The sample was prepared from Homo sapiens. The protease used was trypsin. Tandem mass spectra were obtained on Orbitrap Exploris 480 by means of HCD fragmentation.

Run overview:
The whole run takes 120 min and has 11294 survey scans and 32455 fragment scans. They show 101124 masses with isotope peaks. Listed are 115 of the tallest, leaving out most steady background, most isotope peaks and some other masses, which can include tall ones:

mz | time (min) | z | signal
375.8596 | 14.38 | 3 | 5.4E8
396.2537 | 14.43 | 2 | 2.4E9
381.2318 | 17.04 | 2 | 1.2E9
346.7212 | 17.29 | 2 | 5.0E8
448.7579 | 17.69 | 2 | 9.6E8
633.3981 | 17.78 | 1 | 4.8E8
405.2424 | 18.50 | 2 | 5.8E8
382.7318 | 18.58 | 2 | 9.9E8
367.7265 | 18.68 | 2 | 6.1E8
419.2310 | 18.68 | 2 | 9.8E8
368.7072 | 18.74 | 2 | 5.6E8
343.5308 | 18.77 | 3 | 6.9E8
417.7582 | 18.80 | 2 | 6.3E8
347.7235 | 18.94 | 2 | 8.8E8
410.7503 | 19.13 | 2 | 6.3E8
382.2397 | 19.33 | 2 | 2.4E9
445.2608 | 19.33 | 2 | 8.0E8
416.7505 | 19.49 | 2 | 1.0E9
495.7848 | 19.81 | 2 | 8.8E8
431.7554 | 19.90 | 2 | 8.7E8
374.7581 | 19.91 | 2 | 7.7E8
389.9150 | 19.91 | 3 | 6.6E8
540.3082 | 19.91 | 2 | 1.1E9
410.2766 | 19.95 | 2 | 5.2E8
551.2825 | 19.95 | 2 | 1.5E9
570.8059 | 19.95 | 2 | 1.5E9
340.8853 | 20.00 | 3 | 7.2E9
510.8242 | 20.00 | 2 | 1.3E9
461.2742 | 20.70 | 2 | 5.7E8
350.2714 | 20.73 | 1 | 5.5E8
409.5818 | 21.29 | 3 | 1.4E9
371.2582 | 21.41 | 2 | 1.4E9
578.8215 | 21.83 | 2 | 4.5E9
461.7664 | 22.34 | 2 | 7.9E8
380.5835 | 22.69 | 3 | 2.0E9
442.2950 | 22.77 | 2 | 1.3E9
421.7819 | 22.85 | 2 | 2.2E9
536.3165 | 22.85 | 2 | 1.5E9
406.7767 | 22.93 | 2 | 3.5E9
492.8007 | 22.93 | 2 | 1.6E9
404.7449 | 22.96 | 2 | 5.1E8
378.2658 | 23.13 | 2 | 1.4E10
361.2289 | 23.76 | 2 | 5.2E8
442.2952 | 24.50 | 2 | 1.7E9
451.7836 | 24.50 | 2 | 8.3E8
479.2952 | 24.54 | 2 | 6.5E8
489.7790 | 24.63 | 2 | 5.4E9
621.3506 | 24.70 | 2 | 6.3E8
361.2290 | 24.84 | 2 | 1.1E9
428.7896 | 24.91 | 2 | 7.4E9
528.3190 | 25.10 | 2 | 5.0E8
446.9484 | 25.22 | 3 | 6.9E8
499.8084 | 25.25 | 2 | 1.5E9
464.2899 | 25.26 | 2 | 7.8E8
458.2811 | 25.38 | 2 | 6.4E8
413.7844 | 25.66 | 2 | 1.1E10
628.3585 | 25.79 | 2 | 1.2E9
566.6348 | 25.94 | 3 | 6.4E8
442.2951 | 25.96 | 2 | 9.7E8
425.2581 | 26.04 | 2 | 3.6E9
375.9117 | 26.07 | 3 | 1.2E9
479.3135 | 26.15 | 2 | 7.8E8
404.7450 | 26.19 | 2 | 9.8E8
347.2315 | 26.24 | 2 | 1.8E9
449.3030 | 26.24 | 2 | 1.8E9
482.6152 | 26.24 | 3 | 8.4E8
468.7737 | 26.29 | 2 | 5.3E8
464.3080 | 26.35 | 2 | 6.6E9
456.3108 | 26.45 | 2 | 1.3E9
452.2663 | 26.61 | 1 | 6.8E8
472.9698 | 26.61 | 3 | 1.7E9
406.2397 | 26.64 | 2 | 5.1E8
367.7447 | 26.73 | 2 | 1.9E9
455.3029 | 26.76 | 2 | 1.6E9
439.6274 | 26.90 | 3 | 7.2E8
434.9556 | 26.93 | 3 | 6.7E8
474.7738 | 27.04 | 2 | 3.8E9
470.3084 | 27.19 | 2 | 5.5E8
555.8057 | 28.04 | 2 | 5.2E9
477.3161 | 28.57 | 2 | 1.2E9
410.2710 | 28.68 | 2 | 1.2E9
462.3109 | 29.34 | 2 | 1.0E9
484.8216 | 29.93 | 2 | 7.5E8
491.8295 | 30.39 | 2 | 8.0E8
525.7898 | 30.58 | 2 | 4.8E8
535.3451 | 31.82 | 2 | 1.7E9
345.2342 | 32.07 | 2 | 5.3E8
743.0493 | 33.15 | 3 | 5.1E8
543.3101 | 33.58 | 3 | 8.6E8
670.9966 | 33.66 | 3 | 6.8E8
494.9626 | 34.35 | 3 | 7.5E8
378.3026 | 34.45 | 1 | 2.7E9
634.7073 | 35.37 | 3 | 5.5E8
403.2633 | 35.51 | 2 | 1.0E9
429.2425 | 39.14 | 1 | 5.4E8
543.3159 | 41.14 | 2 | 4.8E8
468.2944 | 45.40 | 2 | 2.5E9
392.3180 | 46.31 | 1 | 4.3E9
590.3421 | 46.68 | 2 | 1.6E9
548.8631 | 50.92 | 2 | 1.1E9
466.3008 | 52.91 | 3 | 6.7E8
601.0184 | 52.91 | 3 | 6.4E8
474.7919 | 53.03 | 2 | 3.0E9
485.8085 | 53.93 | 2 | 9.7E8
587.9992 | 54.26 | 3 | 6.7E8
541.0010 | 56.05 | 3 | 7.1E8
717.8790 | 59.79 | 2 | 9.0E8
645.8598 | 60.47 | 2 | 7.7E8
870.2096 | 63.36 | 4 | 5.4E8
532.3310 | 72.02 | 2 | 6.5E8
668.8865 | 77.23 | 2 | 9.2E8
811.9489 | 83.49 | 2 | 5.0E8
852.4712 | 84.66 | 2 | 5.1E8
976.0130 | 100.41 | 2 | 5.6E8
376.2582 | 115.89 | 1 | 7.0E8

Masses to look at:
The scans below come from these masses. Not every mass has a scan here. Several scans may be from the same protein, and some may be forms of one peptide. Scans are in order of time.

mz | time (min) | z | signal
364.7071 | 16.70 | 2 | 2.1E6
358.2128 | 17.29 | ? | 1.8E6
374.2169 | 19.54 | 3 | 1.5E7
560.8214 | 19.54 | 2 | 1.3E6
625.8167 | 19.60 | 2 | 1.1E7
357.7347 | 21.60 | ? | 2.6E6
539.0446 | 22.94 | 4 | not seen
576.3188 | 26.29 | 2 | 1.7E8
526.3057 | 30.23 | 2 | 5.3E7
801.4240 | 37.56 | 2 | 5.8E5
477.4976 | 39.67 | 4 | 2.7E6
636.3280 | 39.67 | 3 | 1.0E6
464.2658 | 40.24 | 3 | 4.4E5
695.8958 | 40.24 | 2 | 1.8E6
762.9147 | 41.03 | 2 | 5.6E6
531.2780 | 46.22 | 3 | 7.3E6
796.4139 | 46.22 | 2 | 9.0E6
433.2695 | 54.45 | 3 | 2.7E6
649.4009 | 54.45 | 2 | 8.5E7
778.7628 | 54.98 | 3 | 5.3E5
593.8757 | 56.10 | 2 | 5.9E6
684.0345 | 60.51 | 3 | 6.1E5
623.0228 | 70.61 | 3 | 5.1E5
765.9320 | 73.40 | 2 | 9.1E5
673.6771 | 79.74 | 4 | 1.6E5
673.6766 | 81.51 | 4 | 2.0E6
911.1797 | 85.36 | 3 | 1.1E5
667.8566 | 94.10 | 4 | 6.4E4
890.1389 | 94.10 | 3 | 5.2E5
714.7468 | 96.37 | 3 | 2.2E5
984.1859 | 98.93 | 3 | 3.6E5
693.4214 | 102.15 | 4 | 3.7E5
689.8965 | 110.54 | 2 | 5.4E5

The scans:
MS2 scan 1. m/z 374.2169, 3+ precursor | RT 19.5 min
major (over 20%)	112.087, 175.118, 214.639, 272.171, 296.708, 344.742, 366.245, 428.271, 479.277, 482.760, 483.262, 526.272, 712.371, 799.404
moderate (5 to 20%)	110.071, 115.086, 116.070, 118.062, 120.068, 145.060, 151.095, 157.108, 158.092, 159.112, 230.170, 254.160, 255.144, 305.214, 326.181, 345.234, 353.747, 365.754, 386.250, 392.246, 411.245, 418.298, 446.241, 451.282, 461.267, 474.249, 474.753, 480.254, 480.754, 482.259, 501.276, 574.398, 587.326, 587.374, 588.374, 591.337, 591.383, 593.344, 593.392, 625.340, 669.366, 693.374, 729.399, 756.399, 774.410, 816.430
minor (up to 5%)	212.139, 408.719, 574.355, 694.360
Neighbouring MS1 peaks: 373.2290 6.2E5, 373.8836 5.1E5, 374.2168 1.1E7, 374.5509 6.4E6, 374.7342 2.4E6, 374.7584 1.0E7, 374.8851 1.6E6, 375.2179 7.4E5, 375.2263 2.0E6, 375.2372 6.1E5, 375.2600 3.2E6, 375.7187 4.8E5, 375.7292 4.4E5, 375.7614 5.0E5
Identified fragments:
175.118 y1
272.171 y2
428.271 y3
214.639 y3^2
729.399 y6
392.246 b1
479.277 b2
693.374 b4
157.108 y1-H2O
158.092 y1-NH3
254.160 y2-H2O
255.144 y2-NH3
411.245 y3-NH3
526.272 y4-NH3
625.340 y5-NH3
712.371 y6-NH3
461.267 b2-H2O
451.282 a2
112.087 Imm-R-NH3
305.214 cleaved tag
Best match: [TMTpro]-SSVDRPR (99%)
From: Vinexin (SORBS3, O60504)

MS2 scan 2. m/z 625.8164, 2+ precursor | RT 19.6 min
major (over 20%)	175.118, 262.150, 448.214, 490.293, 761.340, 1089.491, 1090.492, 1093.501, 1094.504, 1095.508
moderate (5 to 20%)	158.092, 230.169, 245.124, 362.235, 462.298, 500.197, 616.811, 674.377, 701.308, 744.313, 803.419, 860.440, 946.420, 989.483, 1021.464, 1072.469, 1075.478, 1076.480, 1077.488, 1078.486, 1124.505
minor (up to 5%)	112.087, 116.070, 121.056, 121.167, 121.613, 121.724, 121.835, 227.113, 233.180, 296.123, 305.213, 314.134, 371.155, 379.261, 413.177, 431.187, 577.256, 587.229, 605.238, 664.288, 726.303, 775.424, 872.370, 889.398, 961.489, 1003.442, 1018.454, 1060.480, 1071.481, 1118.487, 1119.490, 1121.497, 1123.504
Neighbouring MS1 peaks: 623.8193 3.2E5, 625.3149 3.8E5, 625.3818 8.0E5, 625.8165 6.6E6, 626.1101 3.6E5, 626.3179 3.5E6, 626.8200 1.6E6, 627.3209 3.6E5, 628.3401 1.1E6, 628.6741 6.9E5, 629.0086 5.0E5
Identified fragments:
175.118 y1
262.150 y2
448.214 y4
577.256 y5
664.288 y6
761.340 y7
889.398 y8
362.235 b1
490.293 b2
674.377 b4
803.419 b5
860.440 b6
989.483 b7
158.092 y1-NH3
245.124 y2-NH3
431.187 y4-NH3
744.313 y7-NH3
872.370 y8-NH3
462.298 a2
775.424 a5
961.489 a7
616.811 prec-H2O^2
296.123 int PSE-H2O
314.134 int PSE
371.155 int PSEG
500.197 int PSEGE
587.229 int PSEGES
112.087 Imm-R-NH3
305.213 cleaved tag
Best match: [TMTpro]-GQPSEGESR (99%)
From: Glutamine amidotransferase-like class 1 domain-containing protein 3, mitochondrial (GATD3, P0DPI2)

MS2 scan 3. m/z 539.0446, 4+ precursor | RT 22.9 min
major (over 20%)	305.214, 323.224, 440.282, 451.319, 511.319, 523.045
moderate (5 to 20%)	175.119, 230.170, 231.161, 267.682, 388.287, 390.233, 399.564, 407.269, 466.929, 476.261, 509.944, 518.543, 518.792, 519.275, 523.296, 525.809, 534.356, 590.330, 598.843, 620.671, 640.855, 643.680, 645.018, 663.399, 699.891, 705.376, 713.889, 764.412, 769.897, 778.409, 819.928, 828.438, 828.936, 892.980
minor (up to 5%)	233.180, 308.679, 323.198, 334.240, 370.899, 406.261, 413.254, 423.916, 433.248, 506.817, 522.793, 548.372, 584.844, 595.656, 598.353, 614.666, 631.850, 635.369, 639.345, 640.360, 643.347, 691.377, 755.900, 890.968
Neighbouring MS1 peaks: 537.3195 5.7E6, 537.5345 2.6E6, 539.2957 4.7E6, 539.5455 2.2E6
Identified fragments:
451.319 y1
598.353 y2
231.161 b1^2
598.843 b7^2
399.564 b7^3
433.248 b8^3
713.889 b9^2
476.261 b9^3
778.409 b10^2
519.275 b10^3
534.356 y2-CH4SO
663.399 y3-CH4SO
413.254 b4-NH3^2
525.809 b6-NH3^2
590.330 b7-NH3^2
640.360 b8-H2O^2
640.855 b8-NH3^2
705.376 b9-NH3^2
769.897 b10-NH3^2
523.045 prec-CH4SO^4
305.214 cleaved tag
523.296 prec-CH4SO^4 M+1
Best match: [TMTpro]-RQPRPQETEEM[Oxidation]K[TMTpro] (40%)
From: Torsin-1A-interacting protein 1 (TOR1AIP1, Q5JTV8), if the peptide is right

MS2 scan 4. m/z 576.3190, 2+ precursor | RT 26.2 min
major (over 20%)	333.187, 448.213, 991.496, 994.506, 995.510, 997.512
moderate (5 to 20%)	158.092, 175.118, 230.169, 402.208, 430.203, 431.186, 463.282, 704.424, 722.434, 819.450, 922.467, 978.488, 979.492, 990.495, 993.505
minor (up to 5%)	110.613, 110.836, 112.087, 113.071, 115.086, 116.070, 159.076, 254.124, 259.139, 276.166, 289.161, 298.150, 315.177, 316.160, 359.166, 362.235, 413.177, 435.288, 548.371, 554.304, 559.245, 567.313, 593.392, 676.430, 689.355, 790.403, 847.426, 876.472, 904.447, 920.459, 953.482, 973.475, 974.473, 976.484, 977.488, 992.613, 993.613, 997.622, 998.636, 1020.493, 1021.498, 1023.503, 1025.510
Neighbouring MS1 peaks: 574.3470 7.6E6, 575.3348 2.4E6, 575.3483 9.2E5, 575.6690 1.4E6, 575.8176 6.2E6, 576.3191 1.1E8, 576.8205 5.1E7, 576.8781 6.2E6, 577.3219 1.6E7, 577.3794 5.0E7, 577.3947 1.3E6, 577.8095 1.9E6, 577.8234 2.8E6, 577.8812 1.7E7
Identified fragments:
175.118 y1
276.166 y2
333.187 y3
448.213 y4
689.355 y6
790.403 y7
362.235 b1
463.282 b2
704.424 b4
819.450 b5
876.472 b6
158.092 y1-NH3
259.139 y2-NH3
315.177 y3-H2O
316.160 y3-NH3
430.203 y4-H2O
431.186 y4-NH3
559.245 y5-NH3
435.288 a2
548.371 a3
676.430 a4
567.313 prec-H2O^2
159.076 int GT
112.087 Imm-R-NH3
Best match: [TMTpro]-GTLQDGTR (99%)
From: All-trans-retinol dehydrogenase [NAD(+)] ADH1B (ADH1B, P00325) (or a close relative)

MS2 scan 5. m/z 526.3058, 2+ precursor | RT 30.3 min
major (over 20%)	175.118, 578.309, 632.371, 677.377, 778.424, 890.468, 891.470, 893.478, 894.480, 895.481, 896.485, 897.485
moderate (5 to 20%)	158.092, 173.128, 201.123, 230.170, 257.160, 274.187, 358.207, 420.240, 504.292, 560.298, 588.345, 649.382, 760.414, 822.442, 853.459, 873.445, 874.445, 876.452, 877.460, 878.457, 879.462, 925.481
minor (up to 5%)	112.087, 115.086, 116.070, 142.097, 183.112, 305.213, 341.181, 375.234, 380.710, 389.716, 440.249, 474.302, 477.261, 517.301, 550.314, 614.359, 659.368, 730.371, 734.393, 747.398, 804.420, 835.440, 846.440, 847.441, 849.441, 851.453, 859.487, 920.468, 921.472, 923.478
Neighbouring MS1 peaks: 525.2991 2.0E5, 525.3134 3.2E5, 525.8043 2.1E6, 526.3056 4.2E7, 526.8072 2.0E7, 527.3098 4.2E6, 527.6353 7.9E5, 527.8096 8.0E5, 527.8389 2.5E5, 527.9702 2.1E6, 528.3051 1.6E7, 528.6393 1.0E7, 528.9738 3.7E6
Identified fragments:
175.118 y1
274.187 y2
375.234 y3
474.302 y4
632.371 y6
420.240 b1
477.261 b2
578.309 b3
677.377 b4
778.424 b5
158.092 y1-NH3
257.160 y2-NH3
358.207 y3-NH3
614.359 y6-H2O
560.298 b3-H2O
659.368 b4-H2O
760.414 b5-H2O
859.487 b6-H2O
550.314 a3
649.382 a4
517.301 prec-H2O^2
112.087 Imm-R-NH3
305.213 cleaved tag
Best match: [TMTpro]-DGTVTVR (99%)
From: Filamin-A (FLNA, P21333) (or a close relative)

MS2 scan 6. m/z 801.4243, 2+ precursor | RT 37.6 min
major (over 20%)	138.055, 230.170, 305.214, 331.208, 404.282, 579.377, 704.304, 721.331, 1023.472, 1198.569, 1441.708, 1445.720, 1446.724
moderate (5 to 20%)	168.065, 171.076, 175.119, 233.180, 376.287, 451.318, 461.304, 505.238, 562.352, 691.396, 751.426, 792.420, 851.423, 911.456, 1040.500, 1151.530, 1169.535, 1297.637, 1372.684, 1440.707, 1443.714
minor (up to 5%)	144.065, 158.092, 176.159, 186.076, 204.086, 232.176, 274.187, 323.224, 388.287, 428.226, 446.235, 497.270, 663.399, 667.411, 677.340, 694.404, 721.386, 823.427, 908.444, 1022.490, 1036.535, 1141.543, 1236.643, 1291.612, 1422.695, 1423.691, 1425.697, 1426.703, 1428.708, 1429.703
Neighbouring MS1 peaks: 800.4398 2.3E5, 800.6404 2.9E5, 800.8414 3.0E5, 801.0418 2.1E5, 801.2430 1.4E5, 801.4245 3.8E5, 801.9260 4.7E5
Identified fragments:
451.318 y1
579.377 y2
694.404 y3
751.426 y4
911.456 y5
1040.500 y6
1141.543 y7
1198.569 y8
404.282 b1
461.304 b2
562.352 b3
691.396 b4
851.423 b5
908.444 b6
1023.472 b7
1151.530 b8
1022.490 y6-H2O
376.287 a1
663.399 a4
823.427 a5
792.420 prec-H2O^2
305.214 cleaved tag
Best match: [TMTpro]-VGTEC[Carbamidomethyl]GN[Deamidated]QK[TMTpro] (99%)
From: Filamin-A (FLNA, P21333)

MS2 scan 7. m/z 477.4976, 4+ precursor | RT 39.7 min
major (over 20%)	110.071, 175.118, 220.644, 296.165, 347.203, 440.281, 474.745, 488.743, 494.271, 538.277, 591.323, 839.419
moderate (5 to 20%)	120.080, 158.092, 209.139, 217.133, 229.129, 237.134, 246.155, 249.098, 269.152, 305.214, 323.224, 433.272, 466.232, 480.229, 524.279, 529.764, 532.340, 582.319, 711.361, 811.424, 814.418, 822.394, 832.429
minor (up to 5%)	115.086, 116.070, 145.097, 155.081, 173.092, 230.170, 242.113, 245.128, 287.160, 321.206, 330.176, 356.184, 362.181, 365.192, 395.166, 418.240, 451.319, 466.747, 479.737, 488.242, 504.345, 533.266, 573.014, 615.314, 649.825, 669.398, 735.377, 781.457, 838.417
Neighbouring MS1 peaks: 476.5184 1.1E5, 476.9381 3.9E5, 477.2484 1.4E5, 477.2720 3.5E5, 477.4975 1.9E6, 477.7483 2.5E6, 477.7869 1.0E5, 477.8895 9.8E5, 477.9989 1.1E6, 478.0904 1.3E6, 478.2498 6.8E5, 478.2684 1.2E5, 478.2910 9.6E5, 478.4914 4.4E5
Identified fragments:
175.118 y1
246.155 y2
347.203 y3
494.271 y4
591.323 y5
296.165 y5^2
735.377 y7
832.429 y8
582.319 b2
711.361 b3
839.419 b4
488.743 b5^2
538.277 b6^2
615.314 b8^2
158.092 y1-NH3
229.129 y2-NH3
330.176 y3-NH3
287.160 y5-H2O^2
814.418 y8-H2O
822.394 b4-NH3
479.737 b5-H2O^2
480.229 b5-NH3^2
529.764 b6-NH3^2
649.825 b9-H2O^2
440.281 a1
811.424 a4
145.097 int TA-CO
155.081 int PG
173.092 int TA
209.139 int HV-CO
217.133 int PF-CO
237.134 int HV
242.113 int PGS
245.128 int PF
365.192 int QHV
395.166 int EQH
110.071 Imm-H
120.080 Imm-F
305.214 cleaved tag
Best match: [TMTpro]-YNEQHVPGSPFTAR (99%)
From: Filamin-A (FLNA, P21333)

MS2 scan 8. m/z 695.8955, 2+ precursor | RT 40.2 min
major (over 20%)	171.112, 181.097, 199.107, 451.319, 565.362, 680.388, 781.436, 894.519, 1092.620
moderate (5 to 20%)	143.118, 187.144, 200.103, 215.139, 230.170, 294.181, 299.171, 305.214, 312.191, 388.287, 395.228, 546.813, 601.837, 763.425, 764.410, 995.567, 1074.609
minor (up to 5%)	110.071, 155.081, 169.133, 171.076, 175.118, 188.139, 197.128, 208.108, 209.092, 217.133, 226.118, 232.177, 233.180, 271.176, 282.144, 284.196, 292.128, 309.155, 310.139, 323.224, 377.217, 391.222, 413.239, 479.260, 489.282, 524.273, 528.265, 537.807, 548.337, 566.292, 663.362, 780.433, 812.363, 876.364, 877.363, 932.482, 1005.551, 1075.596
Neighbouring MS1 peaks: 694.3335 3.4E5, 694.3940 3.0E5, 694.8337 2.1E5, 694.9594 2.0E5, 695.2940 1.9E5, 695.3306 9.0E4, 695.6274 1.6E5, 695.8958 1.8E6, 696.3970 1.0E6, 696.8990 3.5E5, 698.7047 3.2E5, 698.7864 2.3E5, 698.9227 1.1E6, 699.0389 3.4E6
Identified fragments:
451.319 y1
565.362 y2
680.388 y3
781.436 y4
894.519 y5
995.567 y6
1092.620 y7
546.813 y7^2
171.112 b2
299.171 b3
548.337 y2-NH3
663.362 y3-NH3
763.425 y4-H2O
764.410 y4-NH3
489.282 y6-H2O^2
1074.609 y7-H2O
1075.596 y7-NH3
537.807 y7-H2O^2
601.837 y8-H2O^2
282.144 b3-NH3
479.260 b5-H2O
143.118 a2
271.176 a3
181.097 int PT-H2O
187.144 int TI-CO
197.128 int TI-H2O
199.107 int PT
200.103 int AQ
215.139 int TI
226.118 int QP
294.181 int PTI-H2O
312.191 int PTI
413.239 int PTIT
528.265 int PTITD
305.214 cleaved tag
Best match: VAQPTITDNK[TMTpro] (99%)
From: Filamin-A (FLNA, P21333)

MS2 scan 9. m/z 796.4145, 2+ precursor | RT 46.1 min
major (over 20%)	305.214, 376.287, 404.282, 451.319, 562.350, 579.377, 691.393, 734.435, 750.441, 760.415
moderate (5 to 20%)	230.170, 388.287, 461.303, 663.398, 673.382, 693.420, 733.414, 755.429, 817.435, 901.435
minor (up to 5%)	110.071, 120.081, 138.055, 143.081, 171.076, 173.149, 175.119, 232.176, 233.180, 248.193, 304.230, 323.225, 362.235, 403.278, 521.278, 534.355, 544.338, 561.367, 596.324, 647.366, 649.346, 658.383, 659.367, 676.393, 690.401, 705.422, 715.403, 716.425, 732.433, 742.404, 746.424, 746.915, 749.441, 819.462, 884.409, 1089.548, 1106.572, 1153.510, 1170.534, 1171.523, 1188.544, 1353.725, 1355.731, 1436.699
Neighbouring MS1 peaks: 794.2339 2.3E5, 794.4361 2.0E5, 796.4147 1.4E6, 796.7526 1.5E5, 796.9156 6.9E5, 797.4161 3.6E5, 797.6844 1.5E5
Against scan 6, the neutral mass is about 10.02 Da lighter. Recurring here: that scan's b1, b2, b3, b4, y1 and y2. Moved by the same mass: scan 6's y5 to 901.435, y8 to 1188.544.
Identified fragments:
451.319 y1
579.377 y2
693.420 y3
750.441 y4
901.435 y5
1188.544 y8
404.282 b1
461.303 b2
562.350 b3
691.393 b4
561.367 y2-H2O
676.393 y3-NH3
732.433 y4-H2O
733.414 y4-NH3
884.409 y5-NH3
1170.534 y8-H2O
1171.523 y8-NH3
544.338 b3-H2O
673.382 b4-H2O
376.287 a1
534.355 a3
663.398 a4
305.214 cleaved tag
Best match: [TMTpro]-VGTEC[Trioxidation]GNQK[TMTpro] (90%)
From: Filamin-A (FLNA, P21333)

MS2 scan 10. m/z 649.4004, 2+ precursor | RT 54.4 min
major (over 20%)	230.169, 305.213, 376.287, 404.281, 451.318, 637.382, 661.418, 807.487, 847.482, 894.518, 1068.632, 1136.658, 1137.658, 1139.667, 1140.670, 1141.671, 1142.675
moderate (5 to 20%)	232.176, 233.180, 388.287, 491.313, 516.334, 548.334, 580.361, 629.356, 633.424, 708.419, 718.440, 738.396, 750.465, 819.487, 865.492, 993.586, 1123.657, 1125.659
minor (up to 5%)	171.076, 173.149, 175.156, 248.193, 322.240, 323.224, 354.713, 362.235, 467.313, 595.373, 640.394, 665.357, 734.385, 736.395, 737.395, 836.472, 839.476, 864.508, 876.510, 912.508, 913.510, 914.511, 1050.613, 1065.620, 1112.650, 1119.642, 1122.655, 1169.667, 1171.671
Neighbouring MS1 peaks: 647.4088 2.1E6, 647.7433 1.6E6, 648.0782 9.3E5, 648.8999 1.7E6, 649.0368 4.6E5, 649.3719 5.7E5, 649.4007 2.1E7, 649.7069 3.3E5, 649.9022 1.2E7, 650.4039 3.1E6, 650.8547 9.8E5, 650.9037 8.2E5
Identified fragments:
451.318 y1
580.361 y2
637.382 y3
750.465 y4
807.487 y5
894.518 y6
404.281 b1
491.313 b2
548.334 b3
661.418 b4
718.440 b5
847.482 b6
876.510 y6-H2O
376.287 a1
633.424 a4
819.487 a6
640.394 prec-H2O^2
305.213 cleaved tag
Best match: [TMTpro]-VSGLGEK[TMTpro] (99%)
From: Filamin-A (FLNA, P21333)

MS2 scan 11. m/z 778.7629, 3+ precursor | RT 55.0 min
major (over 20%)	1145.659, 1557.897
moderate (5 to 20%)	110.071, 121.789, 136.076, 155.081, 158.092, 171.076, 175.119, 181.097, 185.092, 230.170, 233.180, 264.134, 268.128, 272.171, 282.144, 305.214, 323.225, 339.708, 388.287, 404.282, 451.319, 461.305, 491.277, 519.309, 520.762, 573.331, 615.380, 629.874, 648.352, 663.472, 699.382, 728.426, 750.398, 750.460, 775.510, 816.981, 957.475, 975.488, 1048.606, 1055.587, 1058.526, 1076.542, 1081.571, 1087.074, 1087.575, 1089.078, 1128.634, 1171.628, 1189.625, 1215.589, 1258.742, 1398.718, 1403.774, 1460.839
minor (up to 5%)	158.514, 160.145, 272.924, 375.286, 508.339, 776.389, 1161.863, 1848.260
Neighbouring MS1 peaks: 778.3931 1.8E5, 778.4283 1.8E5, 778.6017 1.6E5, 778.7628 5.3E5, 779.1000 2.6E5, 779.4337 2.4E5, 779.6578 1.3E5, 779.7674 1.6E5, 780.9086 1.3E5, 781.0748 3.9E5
Identified fragments:
175.119 y1
272.171 y2
775.510 y4
1048.606 y7
1145.659 y8
573.331 y8^2
1258.742 y9
629.874 y9^2
1460.839 y11
1557.897 y12
404.282 b1
519.309 b2
648.352 b3
975.488 b6
1076.542 b7
1189.625 b8
158.092 y1-NH3
1128.634 y8-NH3
1058.526 b7-H2O
185.092 int PS
305.214 cleaved tag
Best match: [TMTpro]-VDEEPTTLPSGEAK[TMTpro]PR (99%)
From: WASH complex subunit 2A (WASHC2A, Q641Q2) (or a close relative)

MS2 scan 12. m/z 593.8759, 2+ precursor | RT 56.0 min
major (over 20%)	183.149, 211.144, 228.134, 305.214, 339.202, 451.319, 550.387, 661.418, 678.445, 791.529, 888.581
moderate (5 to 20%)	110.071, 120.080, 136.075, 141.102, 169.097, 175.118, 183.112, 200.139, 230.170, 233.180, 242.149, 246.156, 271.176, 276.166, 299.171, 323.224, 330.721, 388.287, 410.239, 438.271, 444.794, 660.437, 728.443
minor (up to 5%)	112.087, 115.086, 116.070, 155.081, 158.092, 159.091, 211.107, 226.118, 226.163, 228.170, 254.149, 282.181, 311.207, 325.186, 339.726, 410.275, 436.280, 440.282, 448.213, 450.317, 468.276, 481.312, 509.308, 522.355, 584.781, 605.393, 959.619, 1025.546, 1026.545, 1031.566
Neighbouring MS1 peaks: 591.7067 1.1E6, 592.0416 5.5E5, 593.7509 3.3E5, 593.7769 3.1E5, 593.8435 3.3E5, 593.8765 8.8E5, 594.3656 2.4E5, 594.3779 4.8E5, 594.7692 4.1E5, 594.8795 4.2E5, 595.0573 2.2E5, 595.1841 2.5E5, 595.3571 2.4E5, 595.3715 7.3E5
Identified fragments:
451.319 y1
550.387 y2
678.445 y3
791.529 y4
888.581 y5
444.794 y5^2
959.619 y6
228.134 b3
299.171 b4
509.308 b6
660.437 y3-H2O
661.418 y3-NH3
436.280 y5-NH3^2
200.139 a3
271.176 a4
481.312 a6
141.102 int AP-CO
169.097 int AP
183.149 int PL-CO
211.144 int PL
242.149 int LQ
282.181 int APL
325.186 int GVAP
339.202 int PLQ
410.239 int APLQ
438.271 int PLQV
305.214 cleaved tag
Best match: AGVAPLQVK[TMTpro] (99%)
From: Filamin-A (FLNA, P21333)

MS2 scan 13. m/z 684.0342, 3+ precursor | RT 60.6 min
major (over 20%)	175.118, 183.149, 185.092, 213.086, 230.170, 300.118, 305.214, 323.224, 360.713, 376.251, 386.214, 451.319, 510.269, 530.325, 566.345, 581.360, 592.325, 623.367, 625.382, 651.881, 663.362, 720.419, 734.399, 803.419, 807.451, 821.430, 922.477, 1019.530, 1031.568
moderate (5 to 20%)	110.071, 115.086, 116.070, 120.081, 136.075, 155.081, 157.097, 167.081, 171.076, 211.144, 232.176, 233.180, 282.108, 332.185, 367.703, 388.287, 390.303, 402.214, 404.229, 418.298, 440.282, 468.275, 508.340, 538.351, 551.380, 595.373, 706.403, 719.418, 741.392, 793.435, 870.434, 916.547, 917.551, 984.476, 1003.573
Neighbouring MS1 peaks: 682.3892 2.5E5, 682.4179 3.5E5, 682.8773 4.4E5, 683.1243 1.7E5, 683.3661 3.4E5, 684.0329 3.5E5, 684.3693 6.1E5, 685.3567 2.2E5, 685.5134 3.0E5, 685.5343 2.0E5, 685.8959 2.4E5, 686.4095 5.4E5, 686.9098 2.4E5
Identified fragments:
451.319 y1
566.345 y2
623.367 y3
720.419 y4
360.713 y4^2
807.451 y5
404.229 y5^2
922.477 y6
1019.530 y7
510.269 y7^2
376.251 b1
592.325 b3
663.362 b4
734.399 b5
821.430 b6
1031.568 b8
803.419 b6-H2O
706.403 a5
793.435 a6
1003.573 a8
155.081 int PG
157.097 int SP-CO
167.081 int SP-H2O
183.149 int PL-CO
185.092 int SP
211.144 int PL
213.086 int PD
282.108 int PDS-H2O
300.118 int PDS
305.214 cleaved tag
Best match: [TMTpro]-ASEAASPLPDSPGDK[TMTpro] (99%)
From: Tensin-3 (TNS3, Q68CZ2)

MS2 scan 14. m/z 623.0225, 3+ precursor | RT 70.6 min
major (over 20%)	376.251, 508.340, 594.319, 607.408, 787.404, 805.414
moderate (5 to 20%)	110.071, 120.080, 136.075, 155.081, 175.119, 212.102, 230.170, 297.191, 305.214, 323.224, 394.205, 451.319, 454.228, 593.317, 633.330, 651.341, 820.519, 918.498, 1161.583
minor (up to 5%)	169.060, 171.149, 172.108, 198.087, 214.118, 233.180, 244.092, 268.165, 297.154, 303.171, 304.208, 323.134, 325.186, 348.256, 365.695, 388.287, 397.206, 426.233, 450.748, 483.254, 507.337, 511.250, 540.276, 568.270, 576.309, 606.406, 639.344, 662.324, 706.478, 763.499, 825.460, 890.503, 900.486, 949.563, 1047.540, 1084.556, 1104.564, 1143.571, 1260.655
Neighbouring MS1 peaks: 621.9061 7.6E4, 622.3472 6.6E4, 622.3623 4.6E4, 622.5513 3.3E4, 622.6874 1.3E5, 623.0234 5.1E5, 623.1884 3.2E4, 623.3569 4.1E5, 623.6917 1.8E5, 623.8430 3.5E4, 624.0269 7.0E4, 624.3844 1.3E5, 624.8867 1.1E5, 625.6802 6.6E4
Identified fragments:
451.319 y1
508.340 y2
607.408 y3
304.208 y3^2
706.478 y4
763.499 y5
820.519 y6
949.563 y7
376.251 b1
594.319 b2
651.341 b3
805.414 b5
918.498 b6
1047.540 b7
1104.564 b8
1161.583 b9
1260.655 b10
576.309 b2-H2O
633.330 b3-H2O
787.404 b5-H2O
900.486 b6-H2O
1143.571 b9-H2O
348.256 a1
890.503 a6
155.081 int GP
212.102 int GPG
214.118 int GGV
244.092 int EGG
268.165 int PGL
325.186 int GPGL
397.206 int PGLE
454.228 int PGLEG
511.250 int PGLEGG
305.214 cleaved tag
Best match: [TMTpro]-AW[Dioxidation]GPGLEGGVVGK[TMTpro] (90%)
From: Filamin-A (FLNA, P21333)

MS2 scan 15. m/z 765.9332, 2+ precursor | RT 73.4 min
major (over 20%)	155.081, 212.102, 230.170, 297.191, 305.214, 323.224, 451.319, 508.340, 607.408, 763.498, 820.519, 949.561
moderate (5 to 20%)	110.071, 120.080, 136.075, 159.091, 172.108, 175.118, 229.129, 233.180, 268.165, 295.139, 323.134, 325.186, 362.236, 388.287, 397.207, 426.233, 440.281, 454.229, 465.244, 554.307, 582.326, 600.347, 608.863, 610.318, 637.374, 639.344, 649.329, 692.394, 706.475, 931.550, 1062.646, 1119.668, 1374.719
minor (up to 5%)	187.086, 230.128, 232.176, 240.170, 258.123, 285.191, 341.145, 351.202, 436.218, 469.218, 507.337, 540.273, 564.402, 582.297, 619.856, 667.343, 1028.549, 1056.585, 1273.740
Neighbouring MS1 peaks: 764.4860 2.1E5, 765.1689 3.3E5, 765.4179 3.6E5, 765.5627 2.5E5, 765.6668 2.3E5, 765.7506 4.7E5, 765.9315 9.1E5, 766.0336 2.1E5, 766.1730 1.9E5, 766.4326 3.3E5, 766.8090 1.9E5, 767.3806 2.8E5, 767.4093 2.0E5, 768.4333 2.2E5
Compared with scan 14, the neutral mass is about 336.19 Da lighter. Shared peaks include scan 14's y1, y2, y3, y4, y5, y6 and y7. Moved by the same mass: scan 14's b2 to 258.123, b5 to 469.218, b6 to 582.297.
Identified fragments:
451.319 y1
508.340 y2
607.408 y3
706.475 y4
763.498 y5
820.519 y6
949.561 y7
1062.646 y8
1119.668 y9
608.863 y10^2
1273.740 y11
637.374 y11^2
258.123 b2
469.218 b5
582.297 b6
931.550 y7-H2O
600.347 y10-NH3^2
230.128 a2
554.307 a6
155.081 int GP
212.102 int GPG
268.165 int PGL
325.186 int GPGL
397.207 int PGLE
454.229 int PGLEG
159.091 Imm-W
305.214 cleaved tag
Best match: AWGPGLEGGVVGK[TMTpro] (99%)
From: Filamin-A (FLNA, P21333)

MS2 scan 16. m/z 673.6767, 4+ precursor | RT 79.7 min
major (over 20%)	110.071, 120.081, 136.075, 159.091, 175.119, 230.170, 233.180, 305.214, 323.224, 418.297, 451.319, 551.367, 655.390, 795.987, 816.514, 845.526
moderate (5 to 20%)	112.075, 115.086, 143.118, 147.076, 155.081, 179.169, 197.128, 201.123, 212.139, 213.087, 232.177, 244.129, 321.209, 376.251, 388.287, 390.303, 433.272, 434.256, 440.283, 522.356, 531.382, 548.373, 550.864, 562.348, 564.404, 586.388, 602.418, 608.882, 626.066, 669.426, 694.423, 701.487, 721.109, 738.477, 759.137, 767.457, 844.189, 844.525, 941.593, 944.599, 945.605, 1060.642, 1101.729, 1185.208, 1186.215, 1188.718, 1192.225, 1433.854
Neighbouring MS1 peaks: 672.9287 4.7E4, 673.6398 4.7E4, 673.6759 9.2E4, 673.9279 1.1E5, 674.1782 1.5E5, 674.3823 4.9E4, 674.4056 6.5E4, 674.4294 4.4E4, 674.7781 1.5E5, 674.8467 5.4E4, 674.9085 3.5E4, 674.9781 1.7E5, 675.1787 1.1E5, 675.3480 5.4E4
Identified fragments:
451.319 y1
522.356 y2
669.426 y3
1101.729 y4
551.367 y4^2
608.882 y5^2
626.066 y8^3
721.109 y11^3
418.297 b1
531.382 b2
602.418 b3
701.487 b4
816.514 b5
738.477 b8^2
795.987 b9^2
390.303 a1
120.081 Imm-F
305.214 cleaved tag
Best match: [TMTpro]-IIAVDINK[TMTpro]DK[TMTpro]FAK[TMTpro] (99%)
From: All-trans-retinol dehydrogenase [NAD(+)] ADH1B (ADH1B, P00325) (or a close relative)

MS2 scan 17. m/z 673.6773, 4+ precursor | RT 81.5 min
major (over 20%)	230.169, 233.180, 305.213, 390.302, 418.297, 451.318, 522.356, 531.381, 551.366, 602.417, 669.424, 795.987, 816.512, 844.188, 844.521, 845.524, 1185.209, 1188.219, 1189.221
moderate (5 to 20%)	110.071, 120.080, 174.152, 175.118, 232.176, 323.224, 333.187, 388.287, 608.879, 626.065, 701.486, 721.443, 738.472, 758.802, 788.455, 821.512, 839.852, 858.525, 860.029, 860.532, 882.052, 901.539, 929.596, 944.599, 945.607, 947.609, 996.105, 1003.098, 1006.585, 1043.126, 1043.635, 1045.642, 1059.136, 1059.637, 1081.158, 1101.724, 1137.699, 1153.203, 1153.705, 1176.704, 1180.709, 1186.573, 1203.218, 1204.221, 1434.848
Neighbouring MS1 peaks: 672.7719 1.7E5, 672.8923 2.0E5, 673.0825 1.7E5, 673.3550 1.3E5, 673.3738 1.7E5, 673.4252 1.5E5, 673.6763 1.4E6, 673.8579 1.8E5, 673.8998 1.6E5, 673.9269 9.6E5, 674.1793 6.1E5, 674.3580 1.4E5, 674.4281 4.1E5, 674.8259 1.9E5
Same precursor as scan 16, but 2 min later. The peaks in common include scan 16's b9^2, y1, y2, y3, y4, y4^2, y5^2 and y8^3.
Identified fragments:
451.318 y1
522.356 y2
669.424 y3
1101.724 y4
551.366 y4^2
608.879 y5^2
882.052 y7^2
626.065 y8^3
996.105 y9^2
1045.642 y10^2
1081.158 y11^2
1137.699 y12^2
758.802 y12^3
418.297 b1
531.381 b2
602.417 b3
701.486 b4
816.512 b5
929.596 b6
1043.635 b7
738.472 b8^2
795.987 b9^2
390.302 a1
120.080 Imm-F
305.213 cleaved tag
Best match: [TMTpro]-IIAVDINK[TMTpro]DK[TMTpro]FAK[TMTpro] (99%)
From: All-trans-retinol dehydrogenase [NAD(+)] ADH1B (ADH1B, P00325) (or a close relative)

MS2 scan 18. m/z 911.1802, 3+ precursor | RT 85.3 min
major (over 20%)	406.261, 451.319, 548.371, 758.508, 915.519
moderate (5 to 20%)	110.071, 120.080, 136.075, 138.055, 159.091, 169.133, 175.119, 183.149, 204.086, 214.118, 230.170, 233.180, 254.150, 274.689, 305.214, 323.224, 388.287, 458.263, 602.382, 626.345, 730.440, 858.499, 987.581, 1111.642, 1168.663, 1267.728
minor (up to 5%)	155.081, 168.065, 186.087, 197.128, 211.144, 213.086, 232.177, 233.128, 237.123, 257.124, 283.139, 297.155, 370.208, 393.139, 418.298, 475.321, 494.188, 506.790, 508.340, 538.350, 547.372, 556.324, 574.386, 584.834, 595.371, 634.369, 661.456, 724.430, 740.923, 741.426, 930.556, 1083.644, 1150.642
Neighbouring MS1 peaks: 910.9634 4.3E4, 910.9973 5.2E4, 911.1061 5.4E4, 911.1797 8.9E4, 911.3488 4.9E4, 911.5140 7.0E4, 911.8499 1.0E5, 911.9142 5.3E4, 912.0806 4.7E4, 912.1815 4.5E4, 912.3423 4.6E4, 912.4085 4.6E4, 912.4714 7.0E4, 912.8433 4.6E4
Identified fragments:
451.319 y1
548.371 y2
274.689 y2^2
661.456 y3
758.508 y4
930.556 y6
987.581 y7
1150.642 y8
626.345 y9^2
406.261 b1
602.382 b3
730.440 b4
858.499 b5
915.519 b6
1111.642 b8
1168.663 b9
1267.728 b10
475.321 a2
574.386 a3
1083.644 a8
155.081 int GP
169.133 int PV-CO
183.149 int PI-CO
186.087 int QG
197.128 int PV
211.144 int PI
213.086 int DP
214.118 int VN
254.150 int GPV
257.124 int QQ
283.139 int QGP
370.208 int VGVN
393.139 int YGGD
136.075 Imm-Y
305.214 cleaved tag
Best match: [TMTpro]-TPVQQGPVGVNVTYGGDPIPK[TMTpro] (99%)
From: Filamin-A (FLNA, P21333)

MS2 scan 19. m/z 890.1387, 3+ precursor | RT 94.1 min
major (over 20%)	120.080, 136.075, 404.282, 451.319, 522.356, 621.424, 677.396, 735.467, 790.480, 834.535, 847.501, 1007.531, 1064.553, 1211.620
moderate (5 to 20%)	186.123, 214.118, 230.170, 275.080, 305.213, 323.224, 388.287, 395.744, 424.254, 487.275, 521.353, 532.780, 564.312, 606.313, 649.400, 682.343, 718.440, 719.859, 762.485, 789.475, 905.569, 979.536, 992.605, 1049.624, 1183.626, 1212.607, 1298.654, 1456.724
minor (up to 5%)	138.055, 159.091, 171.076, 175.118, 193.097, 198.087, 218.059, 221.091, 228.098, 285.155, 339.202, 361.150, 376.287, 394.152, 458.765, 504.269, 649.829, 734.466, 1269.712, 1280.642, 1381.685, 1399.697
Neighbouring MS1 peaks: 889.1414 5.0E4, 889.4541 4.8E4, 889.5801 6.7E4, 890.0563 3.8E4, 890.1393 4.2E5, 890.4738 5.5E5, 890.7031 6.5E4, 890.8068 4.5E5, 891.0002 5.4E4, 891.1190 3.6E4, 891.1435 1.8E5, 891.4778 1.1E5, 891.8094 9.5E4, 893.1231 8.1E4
Identified fragments:
451.319 y1
522.356 y2
621.424 y3
735.467 y4
834.535 y5
905.569 y6
992.605 y7
1049.624 y8
1269.712 y10
404.282 b1
564.312 b2
677.396 b3
790.480 b4
847.501 b5
1007.531 b6
1064.553 b7
1211.620 b8
1298.654 b9
1399.697 b10
1456.724 b11
718.440 y4-NH3
1280.642 b9-H2O
1381.685 b10-H2O
376.287 a1
649.400 a3
762.485 a4
979.536 a6
1183.626 a8
186.123 int VN-CO
193.097 int GY-CO
214.118 int VN
218.059 int GC[Carbamidomethyl]
221.091 int GY
275.080 int GC[Carbamidomethyl]G
285.155 int AVN
120.080 Imm-F
136.075 Imm-Y
305.213 cleaved tag
Best match: [TMTpro]-VC[Carbamidomethyl]LIGC[Carbamidomethyl]GFSTGYGSAVNVAK[TMTpro] (99%)
From: All-trans-retinol dehydrogenase [NAD(+)] ADH1B (ADH1B, P00325) (or a close relative)

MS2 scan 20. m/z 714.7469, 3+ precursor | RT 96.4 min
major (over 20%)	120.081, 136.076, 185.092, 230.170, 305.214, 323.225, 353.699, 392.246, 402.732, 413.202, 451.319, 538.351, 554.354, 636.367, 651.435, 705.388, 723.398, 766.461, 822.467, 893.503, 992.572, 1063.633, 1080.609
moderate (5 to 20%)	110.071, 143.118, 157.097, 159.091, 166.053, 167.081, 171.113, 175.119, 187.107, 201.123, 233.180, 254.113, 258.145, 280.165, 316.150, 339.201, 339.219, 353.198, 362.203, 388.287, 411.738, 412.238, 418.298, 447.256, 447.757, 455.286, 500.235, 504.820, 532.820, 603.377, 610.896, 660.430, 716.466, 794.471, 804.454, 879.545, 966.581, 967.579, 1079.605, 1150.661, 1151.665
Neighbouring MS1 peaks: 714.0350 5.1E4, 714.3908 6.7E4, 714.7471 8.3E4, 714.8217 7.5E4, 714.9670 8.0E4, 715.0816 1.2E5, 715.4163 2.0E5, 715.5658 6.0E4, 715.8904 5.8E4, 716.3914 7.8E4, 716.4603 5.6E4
Identified fragments:
451.319 y1
538.351 y2
651.435 y3
766.461 y4
879.545 y5
966.581 y6
1063.633 y7
1150.661 y8
392.246 b1
636.367 b3
723.398 b4
822.467 b5
893.503 b6
992.572 b7
1079.605 b8
705.388 b4-H2O
804.454 b5-H2O
794.471 a5
143.118 int VA-CO
157.097 int SP-CO
167.081 int SP-H2O
171.113 int VA
185.092 int SP
187.107 int SV
201.123 int SL
258.145 int SVA
316.150 int SLD
413.202 int PSLD
120.081 Imm-F
305.214 cleaved tag
967.579 y6 M+1
1080.609 b8 M+1
Best match: [TMTpro]-SPFSVAVSPSLDLSK[TMTpro] (99%)
From: Filamin-A (FLNA, P21333)

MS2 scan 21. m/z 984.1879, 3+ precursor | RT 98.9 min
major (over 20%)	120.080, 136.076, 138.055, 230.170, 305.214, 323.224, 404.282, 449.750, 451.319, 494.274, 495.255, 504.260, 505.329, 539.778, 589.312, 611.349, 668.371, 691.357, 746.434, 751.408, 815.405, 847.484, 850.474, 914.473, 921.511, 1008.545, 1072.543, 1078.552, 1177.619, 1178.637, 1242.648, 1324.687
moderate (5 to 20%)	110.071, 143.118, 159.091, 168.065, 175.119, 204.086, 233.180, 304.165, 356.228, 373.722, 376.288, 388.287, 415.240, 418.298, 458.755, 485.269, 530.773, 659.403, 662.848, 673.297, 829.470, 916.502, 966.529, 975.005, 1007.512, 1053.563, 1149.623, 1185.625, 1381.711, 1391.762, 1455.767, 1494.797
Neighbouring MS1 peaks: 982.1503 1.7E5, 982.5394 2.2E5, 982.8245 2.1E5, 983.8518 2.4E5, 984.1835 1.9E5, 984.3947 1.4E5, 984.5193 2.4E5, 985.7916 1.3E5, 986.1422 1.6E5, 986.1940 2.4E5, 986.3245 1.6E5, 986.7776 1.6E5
Identified fragments:
451.319 y1
611.349 y2
668.371 y3
815.405 y4
914.473 y5
1072.543 y7
1185.625 y8
1242.648 y9
1455.767 y12
404.282 b1
505.329 b2
659.403 b4
746.434 b5
847.484 b6
1007.512 b7
1078.552 b8
1177.619 b9
1324.687 b10
1381.711 b11
1494.797 b12
751.408 y4-CH4SO
850.474 y5-CH4SO
921.511 y6-CH4SO
1008.545 y7-CH4SO
662.848 y10-NH3^2
691.357 y11-NH3^2
1391.762 y12-CH4SO
829.470 b6-H2O
376.288 a1
1149.623 a9
304.165 int VFG
120.080 Imm-F
305.214 cleaved tag
Best match: [TMTpro]-VTPGSTC[Carbamidomethyl]AVFGLGGVGLSAVM[Oxidation]GC[Carbamidomethyl]K[TMTpro] picked at isotope +1 (99%)
From: All-trans-retinol dehydrogenase [NAD(+)] ADH1B (ADH1B, P00325) (or a close relative)

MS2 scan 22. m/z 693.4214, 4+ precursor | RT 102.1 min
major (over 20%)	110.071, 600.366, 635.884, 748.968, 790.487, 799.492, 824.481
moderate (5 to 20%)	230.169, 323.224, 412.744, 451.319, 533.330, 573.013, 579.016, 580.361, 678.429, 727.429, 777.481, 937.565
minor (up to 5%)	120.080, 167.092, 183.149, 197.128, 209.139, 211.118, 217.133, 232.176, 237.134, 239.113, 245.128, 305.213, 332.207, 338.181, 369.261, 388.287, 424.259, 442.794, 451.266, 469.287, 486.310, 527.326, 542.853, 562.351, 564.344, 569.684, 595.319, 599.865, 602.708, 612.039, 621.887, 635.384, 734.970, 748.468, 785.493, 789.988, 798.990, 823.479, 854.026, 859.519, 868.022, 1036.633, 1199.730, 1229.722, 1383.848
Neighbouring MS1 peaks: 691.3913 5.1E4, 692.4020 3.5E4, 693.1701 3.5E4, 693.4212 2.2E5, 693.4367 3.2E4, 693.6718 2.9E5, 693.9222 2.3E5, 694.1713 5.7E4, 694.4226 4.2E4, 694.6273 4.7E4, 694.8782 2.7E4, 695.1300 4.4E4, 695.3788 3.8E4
Identified fragments:
451.319 y1
580.361 y2
727.429 y3
824.481 y4
412.744 y4^2
937.565 y5
469.287 y5^2
1036.633 y6
369.261 b1^2
442.794 b2^2
486.310 b3^2
542.853 b4^2
1199.730 b5
600.366 b5^2
635.884 b6^2
1383.848 b7
748.968 b8^2
799.492 b9^2
868.022 b10^2
579.016 b10^3
612.039 b11^3
562.351 y2-H2O
790.487 b9-H2O^2
209.139 int HV-CO
211.118 int TH-CO
217.133 int PF-CO
237.134 int HV
239.113 int TH
245.128 int PF
338.181 int THV
451.266 int ITHV
110.071 Imm-H
120.080 Imm-F
305.213 cleaved tag
Best match: [TMTpro]-K[TMTpro]FSLDALITHVLPFEK[TMTpro] (99%)
From: All-trans-retinol dehydrogenase [NAD(+)] ADH1B (ADH1B, P00325) (or a close relative)

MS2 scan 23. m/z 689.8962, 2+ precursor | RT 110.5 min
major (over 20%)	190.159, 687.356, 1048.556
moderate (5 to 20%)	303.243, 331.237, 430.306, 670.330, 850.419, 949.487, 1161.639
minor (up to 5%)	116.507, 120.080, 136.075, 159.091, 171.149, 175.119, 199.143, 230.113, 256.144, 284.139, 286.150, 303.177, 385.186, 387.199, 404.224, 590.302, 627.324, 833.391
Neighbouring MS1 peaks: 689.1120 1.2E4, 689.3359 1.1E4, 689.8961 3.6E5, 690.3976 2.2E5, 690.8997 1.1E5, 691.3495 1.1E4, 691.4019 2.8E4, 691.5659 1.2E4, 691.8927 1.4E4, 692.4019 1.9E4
Identified fragments: -
Best match: no reliable match

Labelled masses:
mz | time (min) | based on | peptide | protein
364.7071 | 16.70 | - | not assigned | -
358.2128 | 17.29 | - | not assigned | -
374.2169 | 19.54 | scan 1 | [TMTpro]-SSVDRPR | SORBS3
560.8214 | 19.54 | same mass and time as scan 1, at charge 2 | [TMTpro]-SSVDRPR | SORBS3
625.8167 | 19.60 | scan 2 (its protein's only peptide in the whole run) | [TMTpro]-GQPSEGESR | GATD3 (rests on one peptide)
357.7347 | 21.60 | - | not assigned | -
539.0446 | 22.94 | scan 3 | [TMTpro]-RQPRPQETEEM[Oxidation]K[TMTpro] (only a guess) | TOR1AIP1, if the peptide is right
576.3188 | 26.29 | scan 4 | [TMTpro]-GTLQDGTR | ADH1B (or a close relative)
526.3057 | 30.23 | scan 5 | [TMTpro]-DGTVTVR | FLNA (or a close relative)
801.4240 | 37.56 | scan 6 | [TMTpro]-VGTEC[Carbamidomethyl]GN[Deamidated]QK[TMTpro] | FLNA
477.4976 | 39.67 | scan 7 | [TMTpro]-YNEQHVPGSPFTAR | FLNA
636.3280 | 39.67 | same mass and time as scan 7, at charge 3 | [TMTpro]-YNEQHVPGSPFTAR | FLNA
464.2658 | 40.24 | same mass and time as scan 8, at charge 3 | VAQPTITDNK[TMTpro] | FLNA
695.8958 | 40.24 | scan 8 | VAQPTITDNK[TMTpro] | FLNA
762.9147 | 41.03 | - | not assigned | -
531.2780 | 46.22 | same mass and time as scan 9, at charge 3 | [TMTpro]-VGTEC[Trioxidation]GNQK[TMTpro] | FLNA
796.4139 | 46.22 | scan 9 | [TMTpro]-VGTEC[Trioxidation]GNQK[TMTpro] | FLNA
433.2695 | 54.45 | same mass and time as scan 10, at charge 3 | [TMTpro]-VSGLGEK[TMTpro] | FLNA
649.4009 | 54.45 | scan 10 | [TMTpro]-VSGLGEK[TMTpro] | FLNA
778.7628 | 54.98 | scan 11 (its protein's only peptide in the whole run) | [TMTpro]-VDEEPTTLPSGEAK[TMTpro]PR | WASHC2A (or a close relative) (rests on one peptide)
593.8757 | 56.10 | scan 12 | AGVAPLQVK[TMTpro] | FLNA
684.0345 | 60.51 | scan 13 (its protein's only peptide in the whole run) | [TMTpro]-ASEAASPLPDSPGDK[TMTpro] | TNS3 (rests on one peptide)
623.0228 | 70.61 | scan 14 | [TMTpro]-AW[Dioxidation]GPGLEGGVVGK[TMTpro] | FLNA
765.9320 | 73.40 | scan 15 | AWGPGLEGGVVGK[TMTpro] | FLNA
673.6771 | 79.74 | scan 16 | [TMTpro]-IIAVDINK[TMTpro]DK[TMTpro]FAK[TMTpro] | ADH1B (or a close relative)
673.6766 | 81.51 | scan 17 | [TMTpro]-IIAVDINK[TMTpro]DK[TMTpro]FAK[TMTpro] | ADH1B (or a close relative)
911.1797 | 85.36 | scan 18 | [TMTpro]-TPVQQGPVGVNVTYGGDPIPK[TMTpro] | FLNA
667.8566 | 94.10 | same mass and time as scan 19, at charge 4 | [TMTpro]-VC[Carbamidomethyl]LIGC[Carbamidomethyl]GFSTGYGSAVNVAK[TMTpro] | ADH1B (or a close relative)
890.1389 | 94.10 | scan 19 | [TMTpro]-VC[Carbamidomethyl]LIGC[Carbamidomethyl]GFSTGYGSAVNVAK[TMTpro] | ADH1B (or a close relative)
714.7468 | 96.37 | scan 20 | [TMTpro]-SPFSVAVSPSLDLSK[TMTpro] | FLNA
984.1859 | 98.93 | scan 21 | [TMTpro]-VTPGSTC[Carbamidomethyl]AVFGLGGVGLSAVM[Oxidation]GC[Carbamidomethyl]K[TMTpro] picked at isotope +1 | ADH1B (or a close relative)
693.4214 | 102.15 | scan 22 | [TMTpro]-K[TMTpro]FSLDALITHVLPFEK[TMTpro] | ADH1B (or a close relative)
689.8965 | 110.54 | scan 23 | not assigned | -

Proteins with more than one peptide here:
- Scans 4, 16, 17, 19, 21 and 22: 5 peptides of All-trans-retinol dehydrogenase [NAD(+)] ADH1B (ADH1B, P00325). These scans cover residues 122-129, 170-213, 220-232 and 340-355 of its 375 residues. Each could also come from a close relative.
- Scans 5, 6, 7, 8, 9, 10, 12, 14, 15, 18 and 20: 9 peptides of Filamin-A (FLNA, P21333). These scans cover residues 570-578, 581-593, 938-973, 976-982, 1478-1486, 1815-1831 and 1938-1951 of its 2647 residues. 1 of the peptides could also come from a close relative.